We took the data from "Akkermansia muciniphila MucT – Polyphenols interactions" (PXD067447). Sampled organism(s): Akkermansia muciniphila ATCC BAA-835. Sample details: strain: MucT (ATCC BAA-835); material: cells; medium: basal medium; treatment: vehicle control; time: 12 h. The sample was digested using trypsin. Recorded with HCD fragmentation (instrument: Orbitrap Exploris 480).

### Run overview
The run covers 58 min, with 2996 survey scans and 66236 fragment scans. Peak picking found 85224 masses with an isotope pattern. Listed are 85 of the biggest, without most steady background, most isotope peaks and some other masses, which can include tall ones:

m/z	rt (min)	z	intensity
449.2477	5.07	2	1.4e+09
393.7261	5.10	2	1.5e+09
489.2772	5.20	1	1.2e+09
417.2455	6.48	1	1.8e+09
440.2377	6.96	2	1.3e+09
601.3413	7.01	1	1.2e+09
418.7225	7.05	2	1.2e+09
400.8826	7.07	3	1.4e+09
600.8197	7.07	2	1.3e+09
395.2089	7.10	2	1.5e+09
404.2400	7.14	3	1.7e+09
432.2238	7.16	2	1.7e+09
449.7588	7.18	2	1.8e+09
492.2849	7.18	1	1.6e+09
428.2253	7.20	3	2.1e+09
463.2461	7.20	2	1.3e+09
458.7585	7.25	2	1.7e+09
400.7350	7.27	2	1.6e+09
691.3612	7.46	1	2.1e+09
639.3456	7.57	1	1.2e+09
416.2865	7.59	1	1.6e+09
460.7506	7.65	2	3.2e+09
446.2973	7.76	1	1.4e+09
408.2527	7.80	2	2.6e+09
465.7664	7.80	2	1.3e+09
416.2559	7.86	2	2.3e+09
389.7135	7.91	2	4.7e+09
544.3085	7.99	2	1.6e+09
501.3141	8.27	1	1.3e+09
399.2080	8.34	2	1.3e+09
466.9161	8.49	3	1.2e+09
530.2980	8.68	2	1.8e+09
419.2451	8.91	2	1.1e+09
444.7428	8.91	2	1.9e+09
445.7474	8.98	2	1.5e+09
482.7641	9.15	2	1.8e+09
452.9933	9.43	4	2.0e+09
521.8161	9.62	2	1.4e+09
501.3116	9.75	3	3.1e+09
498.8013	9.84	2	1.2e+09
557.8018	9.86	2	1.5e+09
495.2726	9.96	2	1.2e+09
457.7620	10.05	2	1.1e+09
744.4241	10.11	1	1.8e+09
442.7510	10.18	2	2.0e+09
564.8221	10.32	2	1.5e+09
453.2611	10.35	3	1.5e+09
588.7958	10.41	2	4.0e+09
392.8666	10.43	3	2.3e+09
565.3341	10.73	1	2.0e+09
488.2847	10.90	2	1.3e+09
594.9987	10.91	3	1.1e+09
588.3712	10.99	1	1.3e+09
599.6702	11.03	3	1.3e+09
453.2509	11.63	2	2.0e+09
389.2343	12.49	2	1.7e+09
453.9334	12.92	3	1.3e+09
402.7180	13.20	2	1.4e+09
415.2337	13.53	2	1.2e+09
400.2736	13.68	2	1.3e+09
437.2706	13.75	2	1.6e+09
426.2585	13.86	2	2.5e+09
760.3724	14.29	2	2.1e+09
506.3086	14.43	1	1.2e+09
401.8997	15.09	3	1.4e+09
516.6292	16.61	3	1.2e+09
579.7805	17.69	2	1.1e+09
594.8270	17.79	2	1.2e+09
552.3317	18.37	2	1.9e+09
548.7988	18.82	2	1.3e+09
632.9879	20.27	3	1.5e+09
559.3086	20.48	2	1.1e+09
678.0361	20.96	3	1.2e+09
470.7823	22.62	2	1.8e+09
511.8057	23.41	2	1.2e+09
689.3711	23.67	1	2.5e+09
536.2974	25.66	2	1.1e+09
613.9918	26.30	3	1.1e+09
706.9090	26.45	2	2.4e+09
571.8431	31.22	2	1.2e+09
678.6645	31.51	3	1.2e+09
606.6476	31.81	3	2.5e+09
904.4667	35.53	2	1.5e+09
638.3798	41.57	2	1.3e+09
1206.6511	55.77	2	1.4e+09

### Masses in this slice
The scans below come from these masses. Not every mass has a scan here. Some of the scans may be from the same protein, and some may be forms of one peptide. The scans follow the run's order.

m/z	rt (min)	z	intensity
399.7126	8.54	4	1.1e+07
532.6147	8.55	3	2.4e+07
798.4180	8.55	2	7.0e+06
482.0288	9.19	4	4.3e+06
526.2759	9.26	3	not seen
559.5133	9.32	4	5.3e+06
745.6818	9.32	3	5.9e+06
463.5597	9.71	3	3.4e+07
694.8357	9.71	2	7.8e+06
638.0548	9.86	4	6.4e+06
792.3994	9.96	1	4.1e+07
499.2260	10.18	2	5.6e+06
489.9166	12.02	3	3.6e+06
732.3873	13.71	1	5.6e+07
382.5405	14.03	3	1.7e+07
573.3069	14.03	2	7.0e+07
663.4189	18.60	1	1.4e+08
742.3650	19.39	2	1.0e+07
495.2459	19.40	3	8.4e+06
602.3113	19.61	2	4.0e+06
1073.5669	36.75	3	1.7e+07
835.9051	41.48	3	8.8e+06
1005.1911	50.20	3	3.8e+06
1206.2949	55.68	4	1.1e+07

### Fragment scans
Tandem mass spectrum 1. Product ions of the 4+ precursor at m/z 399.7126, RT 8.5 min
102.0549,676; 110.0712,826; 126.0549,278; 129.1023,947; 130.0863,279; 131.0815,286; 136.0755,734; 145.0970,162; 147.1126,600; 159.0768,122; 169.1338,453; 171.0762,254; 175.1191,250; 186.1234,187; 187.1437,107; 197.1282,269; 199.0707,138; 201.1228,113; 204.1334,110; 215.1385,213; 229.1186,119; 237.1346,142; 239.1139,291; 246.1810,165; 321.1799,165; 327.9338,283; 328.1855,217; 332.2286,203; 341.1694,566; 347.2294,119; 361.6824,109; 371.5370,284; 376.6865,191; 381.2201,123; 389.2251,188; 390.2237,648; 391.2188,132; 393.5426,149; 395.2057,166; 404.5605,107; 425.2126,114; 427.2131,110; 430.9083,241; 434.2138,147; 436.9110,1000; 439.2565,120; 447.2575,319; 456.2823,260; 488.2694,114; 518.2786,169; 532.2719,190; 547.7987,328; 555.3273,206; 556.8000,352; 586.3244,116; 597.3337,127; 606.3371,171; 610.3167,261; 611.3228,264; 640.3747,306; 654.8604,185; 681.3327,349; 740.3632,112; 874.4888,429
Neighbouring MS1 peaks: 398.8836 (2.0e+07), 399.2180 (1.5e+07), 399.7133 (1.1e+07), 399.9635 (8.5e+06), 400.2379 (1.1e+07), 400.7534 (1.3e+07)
Assignment: ESAPVHTPHGTVHVK
Conf.: 99%
Protein: Pyridinium-3,5-bisthiocarboxylic acid mononucleotide nickel insertion protein (larC, B2ULM9)
Labelled peaks:
147.1126 → y1
246.1810 → y2
640.3747 → y6
389.2251 → y7²⁺
874.4888 → y8
488.2694 → y9²⁺
556.8000 → y10²⁺
371.5370 → y10³⁺
606.3371 → y11²⁺
404.5605 → y11³⁺
654.8604 → y12²⁺
436.9110 → y12³⁺
327.9338 → y12⁴⁺
361.6824 → b7²⁺
129.1023 → y1-H2O
130.0863 → y1-NH3
547.7987 → y10-H2O²⁺
597.3337 → y11-H2O²⁺
199.0707 → b2-H2O
102.0549 → a1
395.2057 → parent-H2O⁴⁺
110.0712 → immonium H
328.1855 → y12⁴⁺ M+1
Probably co-isolated: KVEVEYDGKK [z=3] - y3 332.2286, y4 447.2575, b4 456.2823, y5 610.3167

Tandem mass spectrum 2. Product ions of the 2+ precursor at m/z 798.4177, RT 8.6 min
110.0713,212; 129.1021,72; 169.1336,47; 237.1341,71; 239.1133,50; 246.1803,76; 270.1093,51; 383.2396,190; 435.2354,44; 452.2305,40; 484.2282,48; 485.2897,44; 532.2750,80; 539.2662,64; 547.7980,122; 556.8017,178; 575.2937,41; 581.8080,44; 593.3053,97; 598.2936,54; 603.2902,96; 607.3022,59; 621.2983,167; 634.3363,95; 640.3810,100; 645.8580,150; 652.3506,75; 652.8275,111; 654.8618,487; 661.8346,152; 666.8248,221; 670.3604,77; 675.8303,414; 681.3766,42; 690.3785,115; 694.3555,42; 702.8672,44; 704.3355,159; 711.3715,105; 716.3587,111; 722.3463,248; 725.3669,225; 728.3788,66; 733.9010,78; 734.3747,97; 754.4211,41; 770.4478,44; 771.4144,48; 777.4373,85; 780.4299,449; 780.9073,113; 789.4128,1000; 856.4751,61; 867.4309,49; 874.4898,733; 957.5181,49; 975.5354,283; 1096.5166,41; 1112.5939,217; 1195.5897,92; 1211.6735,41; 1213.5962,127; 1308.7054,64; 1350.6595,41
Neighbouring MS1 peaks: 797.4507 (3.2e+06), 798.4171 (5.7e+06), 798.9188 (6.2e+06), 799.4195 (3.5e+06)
Same neutral mass as scan 1, in a different charge state and at about the same time. Shared peaks include that scan's y2, y6, y8, y10²⁺ and y12²⁺.
Assignment: ESAPVHTPHGTVHVK
Conf.: 99%
Protein: Pyridinium-3,5-bisthiocarboxylic acid mononucleotide nickel insertion protein (larC, B2ULM9)
Labelled peaks:
246.1803 → y2
383.2396 → y3
640.3810 → y6
777.4373 → y7
874.4898 → y8
975.5354 → y9
1112.5939 → y10
556.8017 → y10²⁺
1211.6735 → y11
1308.7054 → y12
654.8618 → y12²⁺
690.3785 → y13²⁺
733.9010 → y14²⁺
621.2983 → b6
722.3463 → b7
1213.5962 → b12
607.3022 → b12²⁺
1350.6595 → b13
675.8303 → b13²⁺
725.3669 → b14²⁺
129.1021 → y1-H2O
856.4751 → y8-H2O
957.5181 → y9-H2O
547.7980 → y10-H2O²⁺
645.8580 → y12-H2O²⁺
681.3766 → y13-H2O²⁺
270.1093 → b3-H2O
603.2902 → b6-H2O
704.3355 → b7-H2O
1096.5166 → b11-H2O
1195.5897 → b12-H2O
598.2936 → b12-H2O²⁺
666.8248 → b13-H2O²⁺
716.3587 → b14-H2O²⁺
593.3053 → a6
694.3555 → a7
789.4128 → parent-H2O²⁺
237.1341 → int VH
239.1133 → int HT
435.2354 → int PVHT
110.0713 → immonium H

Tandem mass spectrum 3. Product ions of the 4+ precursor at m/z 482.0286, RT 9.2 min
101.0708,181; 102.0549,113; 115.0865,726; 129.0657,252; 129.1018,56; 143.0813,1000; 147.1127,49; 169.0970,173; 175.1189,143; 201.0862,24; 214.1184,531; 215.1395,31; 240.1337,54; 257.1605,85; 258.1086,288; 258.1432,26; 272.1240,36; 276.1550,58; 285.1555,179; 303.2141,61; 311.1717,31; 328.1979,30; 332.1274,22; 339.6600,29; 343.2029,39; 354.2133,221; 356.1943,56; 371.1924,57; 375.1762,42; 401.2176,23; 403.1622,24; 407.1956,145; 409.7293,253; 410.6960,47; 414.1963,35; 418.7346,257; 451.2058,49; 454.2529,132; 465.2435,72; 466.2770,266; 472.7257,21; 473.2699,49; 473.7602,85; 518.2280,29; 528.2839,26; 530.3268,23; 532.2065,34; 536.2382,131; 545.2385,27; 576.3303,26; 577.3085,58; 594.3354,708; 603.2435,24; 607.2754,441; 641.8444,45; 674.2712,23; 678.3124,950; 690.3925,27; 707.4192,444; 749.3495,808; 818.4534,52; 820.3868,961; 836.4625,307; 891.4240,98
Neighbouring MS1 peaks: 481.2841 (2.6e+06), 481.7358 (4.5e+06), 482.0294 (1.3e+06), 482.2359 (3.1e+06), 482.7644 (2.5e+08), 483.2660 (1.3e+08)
Assignment: none found
Some peaks fit a peptide that may have been co-isolated: AAAAAAEMEK [z=2] - b2 143.0813, y1 147.1127, b3 214.1184, y2 276.1550, b4 285.1555, b5 356.1943, y3 407.1956, y4 536.2382, y5 607.2754, y6 678.3124, y7 749.3495, y8 820.3868, y9 891.4240

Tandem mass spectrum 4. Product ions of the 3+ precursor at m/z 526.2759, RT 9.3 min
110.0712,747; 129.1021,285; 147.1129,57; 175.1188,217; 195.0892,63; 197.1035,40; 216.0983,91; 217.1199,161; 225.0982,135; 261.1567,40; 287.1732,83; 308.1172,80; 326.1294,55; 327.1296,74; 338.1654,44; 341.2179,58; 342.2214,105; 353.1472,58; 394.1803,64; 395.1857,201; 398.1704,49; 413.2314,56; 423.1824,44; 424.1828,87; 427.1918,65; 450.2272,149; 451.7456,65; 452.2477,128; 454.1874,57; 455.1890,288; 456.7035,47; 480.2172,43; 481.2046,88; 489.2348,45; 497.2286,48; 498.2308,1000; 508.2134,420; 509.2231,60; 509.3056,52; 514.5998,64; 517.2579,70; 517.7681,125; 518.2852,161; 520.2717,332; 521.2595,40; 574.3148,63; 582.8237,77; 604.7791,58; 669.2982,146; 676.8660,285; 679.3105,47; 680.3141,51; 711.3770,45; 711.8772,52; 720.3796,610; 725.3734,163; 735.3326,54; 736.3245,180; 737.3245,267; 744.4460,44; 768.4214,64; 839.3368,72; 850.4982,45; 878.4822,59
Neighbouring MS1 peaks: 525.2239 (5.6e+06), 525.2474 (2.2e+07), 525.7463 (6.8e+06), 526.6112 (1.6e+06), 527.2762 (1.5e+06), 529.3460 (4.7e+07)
Assignment: HSSTPGIRQHGMLR
Conf.: 90%
Protein: Pyridinium-3,5-bisthiocarboxylic acid mononucleotide nickel insertion protein (larC, B2ULM9)
Labelled peaks:
175.1188 → y1
582.8237 → y10²⁺
676.8660 → y12²⁺
720.3796 → y13²⁺
225.0982 → b2
574.3148 → y10-NH3²⁺
711.3770 → y13-H2O²⁺
197.1035 → a2
520.2717 → parent-H2O³⁺
326.1294 → int HGM
454.1874 → int QHGM
110.0712 → immonium H
711.8772 → y13-H2O²⁺ M+1

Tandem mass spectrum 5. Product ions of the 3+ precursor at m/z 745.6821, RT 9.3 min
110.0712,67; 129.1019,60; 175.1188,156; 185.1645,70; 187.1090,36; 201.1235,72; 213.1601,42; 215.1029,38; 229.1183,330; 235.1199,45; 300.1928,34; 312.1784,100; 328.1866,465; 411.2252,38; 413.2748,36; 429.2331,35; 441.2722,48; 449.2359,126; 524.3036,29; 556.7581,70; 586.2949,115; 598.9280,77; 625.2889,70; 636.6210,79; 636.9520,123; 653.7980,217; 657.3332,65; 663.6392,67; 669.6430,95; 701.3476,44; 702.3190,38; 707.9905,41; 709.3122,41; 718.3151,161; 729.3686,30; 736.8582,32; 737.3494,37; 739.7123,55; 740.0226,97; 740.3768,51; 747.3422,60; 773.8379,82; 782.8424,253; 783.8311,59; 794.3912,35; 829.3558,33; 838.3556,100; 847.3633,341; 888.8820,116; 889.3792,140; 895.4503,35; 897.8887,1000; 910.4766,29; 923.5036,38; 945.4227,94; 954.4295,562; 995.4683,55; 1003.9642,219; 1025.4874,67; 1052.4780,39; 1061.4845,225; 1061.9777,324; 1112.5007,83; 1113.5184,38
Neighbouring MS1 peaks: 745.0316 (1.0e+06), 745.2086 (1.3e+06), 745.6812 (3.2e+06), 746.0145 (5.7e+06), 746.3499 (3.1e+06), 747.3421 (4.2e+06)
Assignment: IDVLTEEEGHSGSSHAHHHR
Conf.: 99%
Protein: Pyridinium-3,5-bisthiocarboxylic acid mononucleotide nickel insertion protein (larC, B2ULM9)
Labelled peaks:
175.1188 → y1
312.1784 → y2
449.2359 → y3
586.2949 → y4
657.3332 → y5
794.3912 → y6
1025.4874 → y9
1112.5007 → y10
556.7581 → y10²⁺
625.2889 → y11²⁺
653.7980 → y12²⁺
718.3151 → y13²⁺
782.8424 → y14²⁺
847.3633 → y15²⁺
897.8887 → y16²⁺
954.4295 → y17²⁺
636.6210 → y17³⁺
1003.9642 → y18²⁺
669.6430 → y18³⁺
1061.4845 → y19²⁺
707.9905 → y19³⁺
229.1183 → b2
328.1866 → b3
441.2722 → b4
709.3122 → y13-H2O²⁺
773.8379 → y14-H2O²⁺
838.3556 → y15-H2O²⁺
888.8820 → y16-H2O²⁺
889.3792 → y16-NH3²⁺
945.4227 → y17-H2O²⁺
1052.4780 → y19-H2O²⁺
524.3036 → b5-H2O
201.1235 → a2
300.1928 → a3
413.2748 → a4
185.1645 → int VL-CO
187.1090 → int DV-CO
213.1601 → int VL
215.1029 → int DV
429.2331 → int DVLT
110.0712 → immonium H
636.9520 → y17³⁺ M+1
1061.9777 → y19²⁺ M+1

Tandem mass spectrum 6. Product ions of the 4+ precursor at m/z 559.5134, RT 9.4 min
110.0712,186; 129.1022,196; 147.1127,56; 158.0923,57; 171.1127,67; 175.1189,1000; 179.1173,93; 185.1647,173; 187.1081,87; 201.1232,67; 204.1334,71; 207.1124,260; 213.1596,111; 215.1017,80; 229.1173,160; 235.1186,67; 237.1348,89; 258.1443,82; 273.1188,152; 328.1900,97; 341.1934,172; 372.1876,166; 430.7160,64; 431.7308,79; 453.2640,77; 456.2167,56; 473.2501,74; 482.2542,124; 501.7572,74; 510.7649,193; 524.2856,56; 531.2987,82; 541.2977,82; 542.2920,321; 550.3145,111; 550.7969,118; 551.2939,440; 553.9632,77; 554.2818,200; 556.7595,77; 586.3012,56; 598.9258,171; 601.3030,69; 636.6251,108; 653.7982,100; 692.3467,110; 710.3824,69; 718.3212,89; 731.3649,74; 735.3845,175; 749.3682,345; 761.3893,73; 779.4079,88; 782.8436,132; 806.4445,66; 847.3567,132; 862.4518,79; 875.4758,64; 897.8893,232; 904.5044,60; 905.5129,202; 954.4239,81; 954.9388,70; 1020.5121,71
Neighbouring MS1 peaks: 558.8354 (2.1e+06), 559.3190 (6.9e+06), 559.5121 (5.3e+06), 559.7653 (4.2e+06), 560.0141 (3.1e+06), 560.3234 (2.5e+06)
The same neutral mass as scan 5, at another charge and at about the same time. Recurring here: that scan's y10²⁺, y12²⁺, y13²⁺, y14²⁺, y15²⁺, y16²⁺, y17²⁺ and y17³⁺.
Assignment: IDVLTEEEGHSGSSHAHHHR
Conf.: 99%
Protein: Pyridinium-3,5-bisthiocarboxylic acid mononucleotide nickel insertion protein (larC, B2ULM9)
Labelled peaks:
175.1189 → y1
586.3012 → y4
556.7595 → y10²⁺
653.7982 → y12²⁺
718.3212 → y13²⁺
782.8436 → y14²⁺
847.3567 → y15²⁺
897.8893 → y16²⁺
598.9258 → y16³⁺
954.4239 → y17²⁺
636.6251 → y17³⁺
229.1173 → b2
328.1900 → b3
158.0923 → y1-NH3
201.1232 → a2
110.0712 → immonium H

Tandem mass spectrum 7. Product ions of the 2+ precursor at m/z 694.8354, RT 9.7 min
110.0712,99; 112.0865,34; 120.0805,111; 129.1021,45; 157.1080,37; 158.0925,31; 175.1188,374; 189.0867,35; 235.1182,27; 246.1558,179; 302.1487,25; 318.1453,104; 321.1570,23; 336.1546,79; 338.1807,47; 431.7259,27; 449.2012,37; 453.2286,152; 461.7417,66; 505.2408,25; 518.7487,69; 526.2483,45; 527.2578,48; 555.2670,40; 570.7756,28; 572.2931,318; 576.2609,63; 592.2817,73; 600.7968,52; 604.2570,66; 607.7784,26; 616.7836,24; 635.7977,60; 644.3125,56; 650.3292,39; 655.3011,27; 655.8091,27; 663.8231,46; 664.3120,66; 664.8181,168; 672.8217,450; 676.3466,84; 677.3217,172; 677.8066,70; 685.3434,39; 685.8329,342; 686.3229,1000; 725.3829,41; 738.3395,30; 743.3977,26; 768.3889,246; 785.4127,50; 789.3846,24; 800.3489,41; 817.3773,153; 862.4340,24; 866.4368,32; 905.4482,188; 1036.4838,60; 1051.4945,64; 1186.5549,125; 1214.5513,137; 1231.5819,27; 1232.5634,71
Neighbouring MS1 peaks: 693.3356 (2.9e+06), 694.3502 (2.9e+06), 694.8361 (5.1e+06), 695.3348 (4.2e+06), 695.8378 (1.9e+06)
Assignment: TSFMHGRPHYR
Conf.: 99%
Protein: Pyridinium-3,5-bisthiocarboxylic acid mononucleotide nickel insertion protein (larC, B2ULM9)
Labelled peaks:
175.1188 → y1
338.1807 → y2
572.2931 → y4
785.4127 → y6
461.7417 → y7²⁺
527.2578 → y8²⁺
600.7968 → y9²⁺
644.3125 → y10²⁺
189.0867 → b2
336.1546 → b3
604.2570 → b5
817.3773 → b7
1051.4945 → b9
526.2483 → b9²⁺
1214.5513 → b10
607.7784 → b10²⁺
157.1080 → y1-H2O
158.0925 → y1-NH3
321.1570 → y2-NH3
555.2670 → y4-NH3
768.3889 → y6-NH3
905.4482 → y7-NH3
453.2286 → y7-NH3²⁺
1036.4838 → y8-NH3
518.7487 → y8-NH3²⁺
592.2817 → y9-NH3²⁺
635.7977 → y10-NH3²⁺
318.1453 → b3-H2O
800.3489 → b7-NH3
449.2012 → b8-NH3²⁺
576.2609 → a5
789.3846 → a7
1186.5549 → a10
685.8329 → parent-H2O²⁺
686.3229 → parent-NH3²⁺
235.1182 → int PH
110.0712 → immonium H
112.0865 → immonium R-NH3
120.0805 → immonium F

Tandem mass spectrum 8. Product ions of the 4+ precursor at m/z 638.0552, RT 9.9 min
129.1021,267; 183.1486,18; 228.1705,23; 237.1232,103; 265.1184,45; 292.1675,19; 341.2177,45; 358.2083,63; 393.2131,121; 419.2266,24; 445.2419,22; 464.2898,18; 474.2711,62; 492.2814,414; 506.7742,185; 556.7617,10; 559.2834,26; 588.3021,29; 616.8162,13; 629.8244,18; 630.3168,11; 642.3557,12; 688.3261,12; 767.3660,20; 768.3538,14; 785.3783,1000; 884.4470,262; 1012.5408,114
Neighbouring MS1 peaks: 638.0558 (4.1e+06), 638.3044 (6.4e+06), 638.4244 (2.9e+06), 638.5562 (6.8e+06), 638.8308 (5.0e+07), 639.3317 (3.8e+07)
Assignment: GTRIDVLTEEEGHSGSSHAHHHR
Conf.: 60%
Lower-ranked matches: another sequence or form - 40%
Protein: Pyridinium-3,5-bisthiocarboxylic acid mononucleotide nickel insertion protein (larC, B2ULM9), if the peptide is right
Labelled peaks:
556.7617 → y10²⁺
642.3557 → b6
Probably co-isolated: TYKVPENSPGGK [z=2] - b2 265.1184, y4 358.2083, b3 393.2131, y5 445.2419, b4 492.2814, y6 559.2834, y7 688.3261, y8 785.3783, y9 884.4470, y10 1012.5408

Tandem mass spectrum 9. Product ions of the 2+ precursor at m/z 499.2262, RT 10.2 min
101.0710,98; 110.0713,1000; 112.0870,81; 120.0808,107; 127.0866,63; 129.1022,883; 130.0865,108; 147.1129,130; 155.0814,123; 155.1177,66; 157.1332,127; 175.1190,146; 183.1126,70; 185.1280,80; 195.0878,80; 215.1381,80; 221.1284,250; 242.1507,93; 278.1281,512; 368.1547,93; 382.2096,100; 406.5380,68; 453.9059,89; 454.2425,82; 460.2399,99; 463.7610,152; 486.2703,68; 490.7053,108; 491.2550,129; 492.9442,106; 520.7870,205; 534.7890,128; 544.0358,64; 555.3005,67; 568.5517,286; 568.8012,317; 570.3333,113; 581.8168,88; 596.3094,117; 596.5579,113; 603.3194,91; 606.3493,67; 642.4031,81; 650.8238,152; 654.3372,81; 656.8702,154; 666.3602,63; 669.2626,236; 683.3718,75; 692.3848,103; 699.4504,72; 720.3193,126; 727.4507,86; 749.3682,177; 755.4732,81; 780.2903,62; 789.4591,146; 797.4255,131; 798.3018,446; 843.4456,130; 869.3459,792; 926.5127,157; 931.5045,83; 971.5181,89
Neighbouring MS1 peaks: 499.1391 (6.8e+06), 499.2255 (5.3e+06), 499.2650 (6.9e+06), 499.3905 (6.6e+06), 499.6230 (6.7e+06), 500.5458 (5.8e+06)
Assignment: KAEFEDCR
Conf.: 99%
Protein: Pyridinium-3,5-bisthiocarboxylic acid mononucleotide nickel insertion protein (larC, B2ULM9)
Labelled peaks:
175.1190 → y1
278.1281 → y2
669.2626 → y5
798.3018 → y6
869.3459 → y7
720.3193 → b6
780.2903 → y6-H2O
183.1126 → b2-NH3
490.7053 → parent-NH3²⁺
112.0870 → immonium R-NH3
120.0808 → immonium F

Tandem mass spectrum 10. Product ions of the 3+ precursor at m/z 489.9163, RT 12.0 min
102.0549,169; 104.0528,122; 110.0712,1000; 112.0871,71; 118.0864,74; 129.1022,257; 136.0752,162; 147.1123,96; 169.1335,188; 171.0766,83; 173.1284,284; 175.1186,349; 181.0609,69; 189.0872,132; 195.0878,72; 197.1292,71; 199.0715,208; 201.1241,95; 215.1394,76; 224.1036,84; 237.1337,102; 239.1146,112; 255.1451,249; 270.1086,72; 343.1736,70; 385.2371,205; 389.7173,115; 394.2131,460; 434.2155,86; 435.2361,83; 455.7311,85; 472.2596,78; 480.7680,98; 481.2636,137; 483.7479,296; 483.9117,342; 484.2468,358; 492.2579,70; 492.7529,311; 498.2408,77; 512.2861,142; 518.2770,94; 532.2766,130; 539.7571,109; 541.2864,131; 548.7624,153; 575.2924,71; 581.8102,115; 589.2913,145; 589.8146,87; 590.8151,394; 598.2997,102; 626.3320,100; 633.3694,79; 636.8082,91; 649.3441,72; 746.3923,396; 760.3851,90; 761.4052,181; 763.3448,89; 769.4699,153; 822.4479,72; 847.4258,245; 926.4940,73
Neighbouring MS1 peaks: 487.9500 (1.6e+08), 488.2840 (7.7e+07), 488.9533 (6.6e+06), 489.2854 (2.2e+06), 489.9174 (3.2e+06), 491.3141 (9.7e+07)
Against scan 2, this peptide measures about 128.09 Da lighter. Shifted by that mass: that scan's y2 to 118.0864 (y1 here), y3 to 255.1451 (y2 here), y6 to 512.2861 (y5 here), y7 to 649.3441 (y6 here), y8 to 746.3923 (y7 here).
Assignment: ESAPVHTPHGTVHV
Conf.: 99%
Protein: Pyridinium-3,5-bisthiocarboxylic acid mononucleotide nickel insertion protein (larC, B2ULM9)
Labelled peaks:
118.0864 → y1
255.1451 → y2
512.2861 → y5
649.3441 → y6
746.3923 → y7
492.7529 → y9²⁺
590.8151 → y11²⁺
394.2131 → y11³⁺
626.3320 → y12²⁺
484.2468 → b5
237.1337 → y2-H2O
483.7479 → y9-H2O²⁺
581.8102 → y11-H2O²⁺
199.0715 → b2-H2O
270.1086 → b3-H2O
498.2408 → b10-H2O²⁺
548.7624 → b11-H2O²⁺
598.2997 → b12-H2O²⁺
102.0549 → a1
189.0872 → a2
483.9117 → parent-H2O³⁺
169.1335 → int PV-CO
173.1284 → int TV-CO
195.0878 → int HG
197.1292 → int PV
201.1241 → int TV
239.1146 → int HT
435.2361 → int PVHT
492.2579 → int PHGTV
110.0712 → immonium H

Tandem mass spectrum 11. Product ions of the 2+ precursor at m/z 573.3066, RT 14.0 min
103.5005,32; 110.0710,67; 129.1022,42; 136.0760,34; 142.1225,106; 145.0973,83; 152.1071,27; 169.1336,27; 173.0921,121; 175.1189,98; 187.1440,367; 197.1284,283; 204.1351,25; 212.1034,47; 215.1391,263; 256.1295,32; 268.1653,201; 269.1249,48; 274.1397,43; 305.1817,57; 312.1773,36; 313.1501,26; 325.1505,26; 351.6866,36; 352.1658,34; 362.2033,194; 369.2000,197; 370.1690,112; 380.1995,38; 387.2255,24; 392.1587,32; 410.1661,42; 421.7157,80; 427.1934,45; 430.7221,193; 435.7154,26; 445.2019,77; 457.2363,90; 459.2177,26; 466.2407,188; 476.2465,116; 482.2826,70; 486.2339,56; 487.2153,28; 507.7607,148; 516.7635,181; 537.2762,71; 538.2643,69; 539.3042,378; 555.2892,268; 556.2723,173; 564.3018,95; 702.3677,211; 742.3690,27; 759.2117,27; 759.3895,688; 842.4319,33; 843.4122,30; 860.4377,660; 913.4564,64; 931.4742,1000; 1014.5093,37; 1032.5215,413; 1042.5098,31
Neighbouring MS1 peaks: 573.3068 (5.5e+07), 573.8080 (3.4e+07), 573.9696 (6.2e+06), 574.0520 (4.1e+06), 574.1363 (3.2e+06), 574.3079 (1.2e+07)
Assignment: ITATGYGIGHR
Conf.: 99%
Protein: Pyridinium-3,5-bisthiocarboxylic acid mononucleotide nickel insertion protein (larC, B2ULM9)
Labelled peaks:
175.1189 → y1
312.1773 → y2
369.2000 → y3
482.2826 → y4
539.3042 → y5
702.3677 → y6
351.6866 → y6²⁺
759.3895 → y7
380.1995 → y7²⁺
860.4377 → y8
430.7221 → y8²⁺
931.4742 → y9
466.2407 → y9²⁺
1032.5215 → y10
516.7635 → y10²⁺
215.1391 → b2
387.2255 → b4
742.3690 → y7-NH3
842.4319 → y8-H2O
843.4122 → y8-NH3
421.7157 → y8-H2O²⁺
913.4564 → y9-H2O
457.2363 → y9-H2O²⁺
1014.5093 → y10-H2O
507.7607 → y10-H2O²⁺
197.1284 → b2-H2O
268.1653 → b3-H2O
187.1440 → a2
564.3018 → parent-H2O²⁺
145.0973 → int TA-CO
173.0921 → int TA
256.1295 → int TAT-H2O
274.1397 → int TAT
110.0710 → immonium H
136.0760 → immonium Y

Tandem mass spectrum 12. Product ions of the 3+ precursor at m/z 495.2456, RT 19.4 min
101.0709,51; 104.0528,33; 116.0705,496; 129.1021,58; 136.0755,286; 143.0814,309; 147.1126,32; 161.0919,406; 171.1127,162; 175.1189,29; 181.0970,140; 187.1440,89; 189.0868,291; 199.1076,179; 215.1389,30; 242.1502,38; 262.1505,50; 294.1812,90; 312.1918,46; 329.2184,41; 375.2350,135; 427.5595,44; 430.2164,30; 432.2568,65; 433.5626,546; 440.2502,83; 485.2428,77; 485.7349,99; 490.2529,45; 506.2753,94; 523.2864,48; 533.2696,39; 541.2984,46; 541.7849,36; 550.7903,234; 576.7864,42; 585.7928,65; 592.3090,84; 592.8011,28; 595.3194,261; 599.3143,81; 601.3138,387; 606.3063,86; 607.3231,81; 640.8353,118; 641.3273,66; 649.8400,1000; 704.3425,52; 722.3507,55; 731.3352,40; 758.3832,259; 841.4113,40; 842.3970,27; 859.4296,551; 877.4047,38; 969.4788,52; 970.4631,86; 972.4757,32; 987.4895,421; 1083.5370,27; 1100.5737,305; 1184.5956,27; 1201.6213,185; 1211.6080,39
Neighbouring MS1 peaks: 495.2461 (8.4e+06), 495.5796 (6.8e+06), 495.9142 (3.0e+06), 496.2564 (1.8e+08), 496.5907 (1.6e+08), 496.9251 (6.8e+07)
Assignment: KINDGAYDTMISR
Conf.: 90%
Protein: Type II site-specific deoxyribonuclease (Amuc_1564, B2ULJ8)
Labelled peaks:
175.1189 → y1
262.1505 → y2
375.2350 → y3
506.2753 → y4
607.3231 → y5
722.3507 → y6
599.3143 → b6
877.4047 → b8
704.3425 → y6-H2O
104.0528 → immonium M
136.0755 → immonium Y

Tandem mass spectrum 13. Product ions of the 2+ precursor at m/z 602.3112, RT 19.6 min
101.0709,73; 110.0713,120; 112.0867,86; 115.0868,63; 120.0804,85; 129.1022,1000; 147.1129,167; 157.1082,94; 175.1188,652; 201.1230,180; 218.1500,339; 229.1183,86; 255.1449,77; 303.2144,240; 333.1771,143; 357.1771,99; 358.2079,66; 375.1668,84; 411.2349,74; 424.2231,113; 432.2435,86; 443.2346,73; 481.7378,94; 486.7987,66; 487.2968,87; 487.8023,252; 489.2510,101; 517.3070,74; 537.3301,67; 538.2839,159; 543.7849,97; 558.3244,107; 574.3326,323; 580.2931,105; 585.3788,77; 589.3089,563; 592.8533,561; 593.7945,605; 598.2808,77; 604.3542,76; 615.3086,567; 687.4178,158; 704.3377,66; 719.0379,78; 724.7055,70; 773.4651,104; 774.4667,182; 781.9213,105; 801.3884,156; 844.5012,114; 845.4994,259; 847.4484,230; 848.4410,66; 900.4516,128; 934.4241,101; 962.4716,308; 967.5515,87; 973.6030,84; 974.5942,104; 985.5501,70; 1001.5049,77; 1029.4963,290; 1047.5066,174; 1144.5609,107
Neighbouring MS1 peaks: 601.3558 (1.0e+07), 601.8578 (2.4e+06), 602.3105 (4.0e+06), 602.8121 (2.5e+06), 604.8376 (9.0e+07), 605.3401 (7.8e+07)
Assignment: RLTEDWVER
Conf.: 99%
Protein: Type II site-specific deoxyribonuclease (Amuc_1564, B2ULJ8)
Labelled peaks:
175.1188 → y1
589.3089 → y4
704.3377 → y5
934.4241 → y7
1047.5066 → y8
615.3086 → b5
801.3884 → b6
900.4516 → b7
1029.4963 → b8
157.1082 → y1-H2O
598.2808 → b5-NH3
1001.5049 → a8
593.7945 → parent-NH3²⁺
112.0867 → immonium R-NH3

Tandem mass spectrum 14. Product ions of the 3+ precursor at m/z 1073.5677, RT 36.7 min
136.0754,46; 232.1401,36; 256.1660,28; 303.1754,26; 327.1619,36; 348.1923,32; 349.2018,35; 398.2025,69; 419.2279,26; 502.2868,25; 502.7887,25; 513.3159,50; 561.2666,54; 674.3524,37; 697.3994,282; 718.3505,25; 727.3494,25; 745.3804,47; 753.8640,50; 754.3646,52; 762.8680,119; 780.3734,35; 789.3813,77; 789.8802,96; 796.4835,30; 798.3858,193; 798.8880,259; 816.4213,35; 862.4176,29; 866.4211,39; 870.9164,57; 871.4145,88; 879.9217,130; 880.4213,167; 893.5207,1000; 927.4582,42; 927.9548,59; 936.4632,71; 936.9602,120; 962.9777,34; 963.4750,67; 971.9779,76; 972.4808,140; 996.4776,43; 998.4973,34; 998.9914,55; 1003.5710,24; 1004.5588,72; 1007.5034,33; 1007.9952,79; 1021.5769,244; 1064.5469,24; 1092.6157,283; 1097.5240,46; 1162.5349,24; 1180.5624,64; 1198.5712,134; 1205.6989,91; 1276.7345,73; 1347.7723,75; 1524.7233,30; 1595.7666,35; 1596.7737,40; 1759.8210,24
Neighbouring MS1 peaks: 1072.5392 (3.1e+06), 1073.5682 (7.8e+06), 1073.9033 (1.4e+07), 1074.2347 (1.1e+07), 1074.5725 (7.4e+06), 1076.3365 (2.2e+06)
Assignment: ATLNGTTHEATTPTGAAYIAALAQPVPSPLAGR
Conf.: 99%
Protein: Pyridinium-3,5-bisthiocarboxylic acid mononucleotide nickel insertion protein (larC, B2ULM9)
Labelled peaks:
232.1401 → y2
303.1754 → y3
513.3159 → y5
697.3994 → y7
349.2018 → y7²⁺
893.5207 → y9
1021.5769 → y10
1092.6157 → y11
1205.6989 → y12
1276.7345 → y13
1347.7723 → y14
996.4776 → b10
1097.5240 → b11
1198.5712 → b12
727.3494 → b15²⁺
1524.7233 → b16
762.8680 → b16²⁺
1595.7666 → b17
798.3858 → b17²⁺
879.9217 → b18²⁺
936.4632 → b19²⁺
971.9779 → b20²⁺
1007.5034 → b21²⁺
1003.5710 → y10-H2O
1004.5588 → y10-NH3
502.2868 → y10-H2O²⁺
1180.5624 → b12-H2O
718.3505 → b15-H2O²⁺
753.8640 → b16-H2O²⁺
789.3813 → b17-H2O²⁺
789.8802 → b17-NH3²⁺
870.9164 → b18-H2O²⁺
871.4145 → b18-NH3²⁺
927.4582 → b19-H2O²⁺
927.9548 → b19-NH3²⁺
962.9777 → b20-H2O²⁺
963.4750 → b20-NH3²⁺
998.4973 → b21-H2O²⁺
998.9914 → b21-NH3²⁺
256.1660 → int IAA
348.1923 → int AYI
398.2025 → int PTGAA
419.2279 → int AAYI
561.2666 → int PTGAAY
136.0754 → immonium Y
502.7887 → y10-H2O²⁺ M+1
754.3646 → b16-H2O²⁺ M+1
798.8880 → b17²⁺ M+1
880.4213 → b18²⁺ M+1
936.9602 → b19²⁺ M+1
972.4808 → b20²⁺ M+1
1596.7737 → b17 M+1

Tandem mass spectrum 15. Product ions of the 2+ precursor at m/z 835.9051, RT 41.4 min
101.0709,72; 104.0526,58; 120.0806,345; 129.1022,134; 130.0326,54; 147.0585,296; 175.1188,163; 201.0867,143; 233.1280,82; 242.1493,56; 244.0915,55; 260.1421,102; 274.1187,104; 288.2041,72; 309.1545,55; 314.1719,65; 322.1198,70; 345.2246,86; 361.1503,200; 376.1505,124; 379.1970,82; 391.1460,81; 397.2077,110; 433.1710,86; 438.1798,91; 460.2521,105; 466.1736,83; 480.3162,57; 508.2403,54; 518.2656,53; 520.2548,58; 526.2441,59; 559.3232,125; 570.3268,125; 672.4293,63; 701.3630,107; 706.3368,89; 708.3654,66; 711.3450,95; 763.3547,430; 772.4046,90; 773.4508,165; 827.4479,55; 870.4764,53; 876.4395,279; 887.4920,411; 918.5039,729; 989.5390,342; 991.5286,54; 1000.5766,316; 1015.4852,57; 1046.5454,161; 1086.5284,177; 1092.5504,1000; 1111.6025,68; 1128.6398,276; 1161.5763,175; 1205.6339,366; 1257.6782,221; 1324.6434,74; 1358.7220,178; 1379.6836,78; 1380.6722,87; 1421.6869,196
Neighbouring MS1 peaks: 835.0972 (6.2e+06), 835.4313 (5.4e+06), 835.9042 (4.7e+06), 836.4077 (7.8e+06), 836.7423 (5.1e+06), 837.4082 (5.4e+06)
Assignment: NPLEVGWCLICMHR
Conf.: 30%
Lower-ranked matches: another sequence or form - 70%
Protein: Ubiquinone-dependent pyruvate dehydrogenase (CXT95_02155, A0AAX0WPU1), if the peptide is right
Labelled peaks:
175.1188 → y1
772.4046 → y6
104.0526 → immonium M
Probably co-isolated: EALTEQLNTIVDAVR [z=2] - b2 201.0867, b3 314.1719, y3 345.2246, y4 460.2521, y5 559.3232, y7 773.4508, y8 887.4920, y9 1000.5766, y10 1128.6398, y11 1257.6782, y12 1358.7220

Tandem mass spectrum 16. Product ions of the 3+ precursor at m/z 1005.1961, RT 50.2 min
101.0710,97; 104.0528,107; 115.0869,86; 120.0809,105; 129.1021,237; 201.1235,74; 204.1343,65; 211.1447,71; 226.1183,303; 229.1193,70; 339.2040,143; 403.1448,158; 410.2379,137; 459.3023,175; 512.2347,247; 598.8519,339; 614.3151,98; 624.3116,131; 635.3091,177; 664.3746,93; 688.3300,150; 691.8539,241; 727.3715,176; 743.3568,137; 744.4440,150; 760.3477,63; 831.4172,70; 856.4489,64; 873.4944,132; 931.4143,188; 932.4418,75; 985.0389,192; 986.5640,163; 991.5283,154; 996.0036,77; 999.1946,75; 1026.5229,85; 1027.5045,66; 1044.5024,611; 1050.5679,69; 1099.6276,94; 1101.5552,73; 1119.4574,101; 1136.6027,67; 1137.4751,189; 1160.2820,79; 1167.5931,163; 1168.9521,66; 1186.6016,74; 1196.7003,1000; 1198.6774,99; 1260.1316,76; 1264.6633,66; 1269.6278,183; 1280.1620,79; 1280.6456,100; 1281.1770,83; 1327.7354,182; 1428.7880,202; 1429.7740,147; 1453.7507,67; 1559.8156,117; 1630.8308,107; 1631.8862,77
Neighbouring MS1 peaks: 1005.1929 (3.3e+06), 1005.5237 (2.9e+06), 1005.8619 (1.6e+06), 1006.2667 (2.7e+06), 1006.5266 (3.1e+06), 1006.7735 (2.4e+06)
Assignment: unidentified
Some peaks fit a peptide that may have been co-isolated: DLQKEEGMLPQIAMTMPLLEGLDGVRK [z=3] - b2 229.1193, y4 459.3023, b5 614.3151, b6 743.3568, b8 931.4143, y9 986.5640, b9 1044.5024, y11 1196.7003, y12 1327.7354, y13 1428.7880

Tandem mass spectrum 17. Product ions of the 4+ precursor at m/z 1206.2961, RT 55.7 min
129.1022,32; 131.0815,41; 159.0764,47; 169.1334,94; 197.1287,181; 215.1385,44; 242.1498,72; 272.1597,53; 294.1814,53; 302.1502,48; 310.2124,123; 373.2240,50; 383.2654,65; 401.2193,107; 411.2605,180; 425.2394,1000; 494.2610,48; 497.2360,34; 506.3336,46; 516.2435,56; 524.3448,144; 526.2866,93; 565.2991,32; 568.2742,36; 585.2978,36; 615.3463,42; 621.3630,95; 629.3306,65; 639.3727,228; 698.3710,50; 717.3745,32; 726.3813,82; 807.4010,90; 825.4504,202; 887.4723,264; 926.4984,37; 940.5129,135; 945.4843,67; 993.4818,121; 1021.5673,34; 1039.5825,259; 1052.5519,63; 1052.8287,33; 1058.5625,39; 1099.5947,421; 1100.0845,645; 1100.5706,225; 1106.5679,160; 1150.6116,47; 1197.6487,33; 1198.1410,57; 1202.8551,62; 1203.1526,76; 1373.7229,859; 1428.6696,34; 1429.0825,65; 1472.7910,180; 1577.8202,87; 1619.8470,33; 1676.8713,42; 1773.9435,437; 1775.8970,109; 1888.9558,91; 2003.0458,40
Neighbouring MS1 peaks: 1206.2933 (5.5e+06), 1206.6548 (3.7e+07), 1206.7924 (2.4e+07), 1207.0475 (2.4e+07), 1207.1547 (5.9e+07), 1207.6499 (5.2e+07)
Assignment: unassigned

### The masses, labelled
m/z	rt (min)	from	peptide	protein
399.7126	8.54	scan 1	ESAPVHTPHGTVHVK	larC
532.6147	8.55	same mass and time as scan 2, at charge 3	ESAPVHTPHGTVHVK	larC
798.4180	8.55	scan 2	ESAPVHTPHGTVHVK	larC
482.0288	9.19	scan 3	not assigned	-
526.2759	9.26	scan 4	HSSTPGIRQHGMLR	larC
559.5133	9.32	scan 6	IDVLTEEEGHSGSSHAHHHR	larC
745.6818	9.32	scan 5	IDVLTEEEGHSGSSHAHHHR	larC
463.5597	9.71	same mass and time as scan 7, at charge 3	TSFMHGRPHYR	larC
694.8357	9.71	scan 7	TSFMHGRPHYR	larC
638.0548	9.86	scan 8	GTRIDVLTEEEGHSGSSHAHHHR (uncertain)	larC, if the peptide is right
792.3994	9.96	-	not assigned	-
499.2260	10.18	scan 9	KAEFEDCR	larC
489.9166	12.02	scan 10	ESAPVHTPHGTVHV	larC
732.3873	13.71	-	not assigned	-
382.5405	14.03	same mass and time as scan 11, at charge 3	ITATGYGIGHR	larC
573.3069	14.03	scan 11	ITATGYGIGHR	larC
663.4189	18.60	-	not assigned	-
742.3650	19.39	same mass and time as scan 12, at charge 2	KINDGAYDTMISR	Type II site-specific deoxyribonuclease (B2ULJ8)
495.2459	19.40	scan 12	KINDGAYDTMISR	Type II site-specific deoxyribonuclease (B2ULJ8)
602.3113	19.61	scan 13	RLTEDWVER	Type II site-specific deoxyribonuclease (B2ULJ8)
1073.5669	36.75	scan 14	ATLNGTTHEATTPTGAAYIAALAQPVPSPLAGR	larC
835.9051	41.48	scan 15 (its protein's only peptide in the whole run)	NPLEVGWCLICMHR (only a guess)	Ubiquinone-dependent pyruvate dehydrogenase (A0AAX0WPU1), if the peptide is right (rests on one peptide)
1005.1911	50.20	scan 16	not assigned	-
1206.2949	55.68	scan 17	not assigned	-

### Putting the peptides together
- Scans 1, 2, 4, 5, 6, 7, 9, 10, 11 and 14: 8 peptides of Pyridinium-3,5-bisthiocarboxylic acid mononucleotide nickel insertion protein (larC, B2ULM9). These scans cover residues 61-80, 188-231, 322-335 and 341-374 of its 406 residues. Scan 8 may belong here too.
- Scans 12 and 13: 2 peptides of Type II site-specific deoxyribonuclease (Amuc_1564, B2ULJ8). These scans cover residues 22-30 and 78-90 of its 256 residues.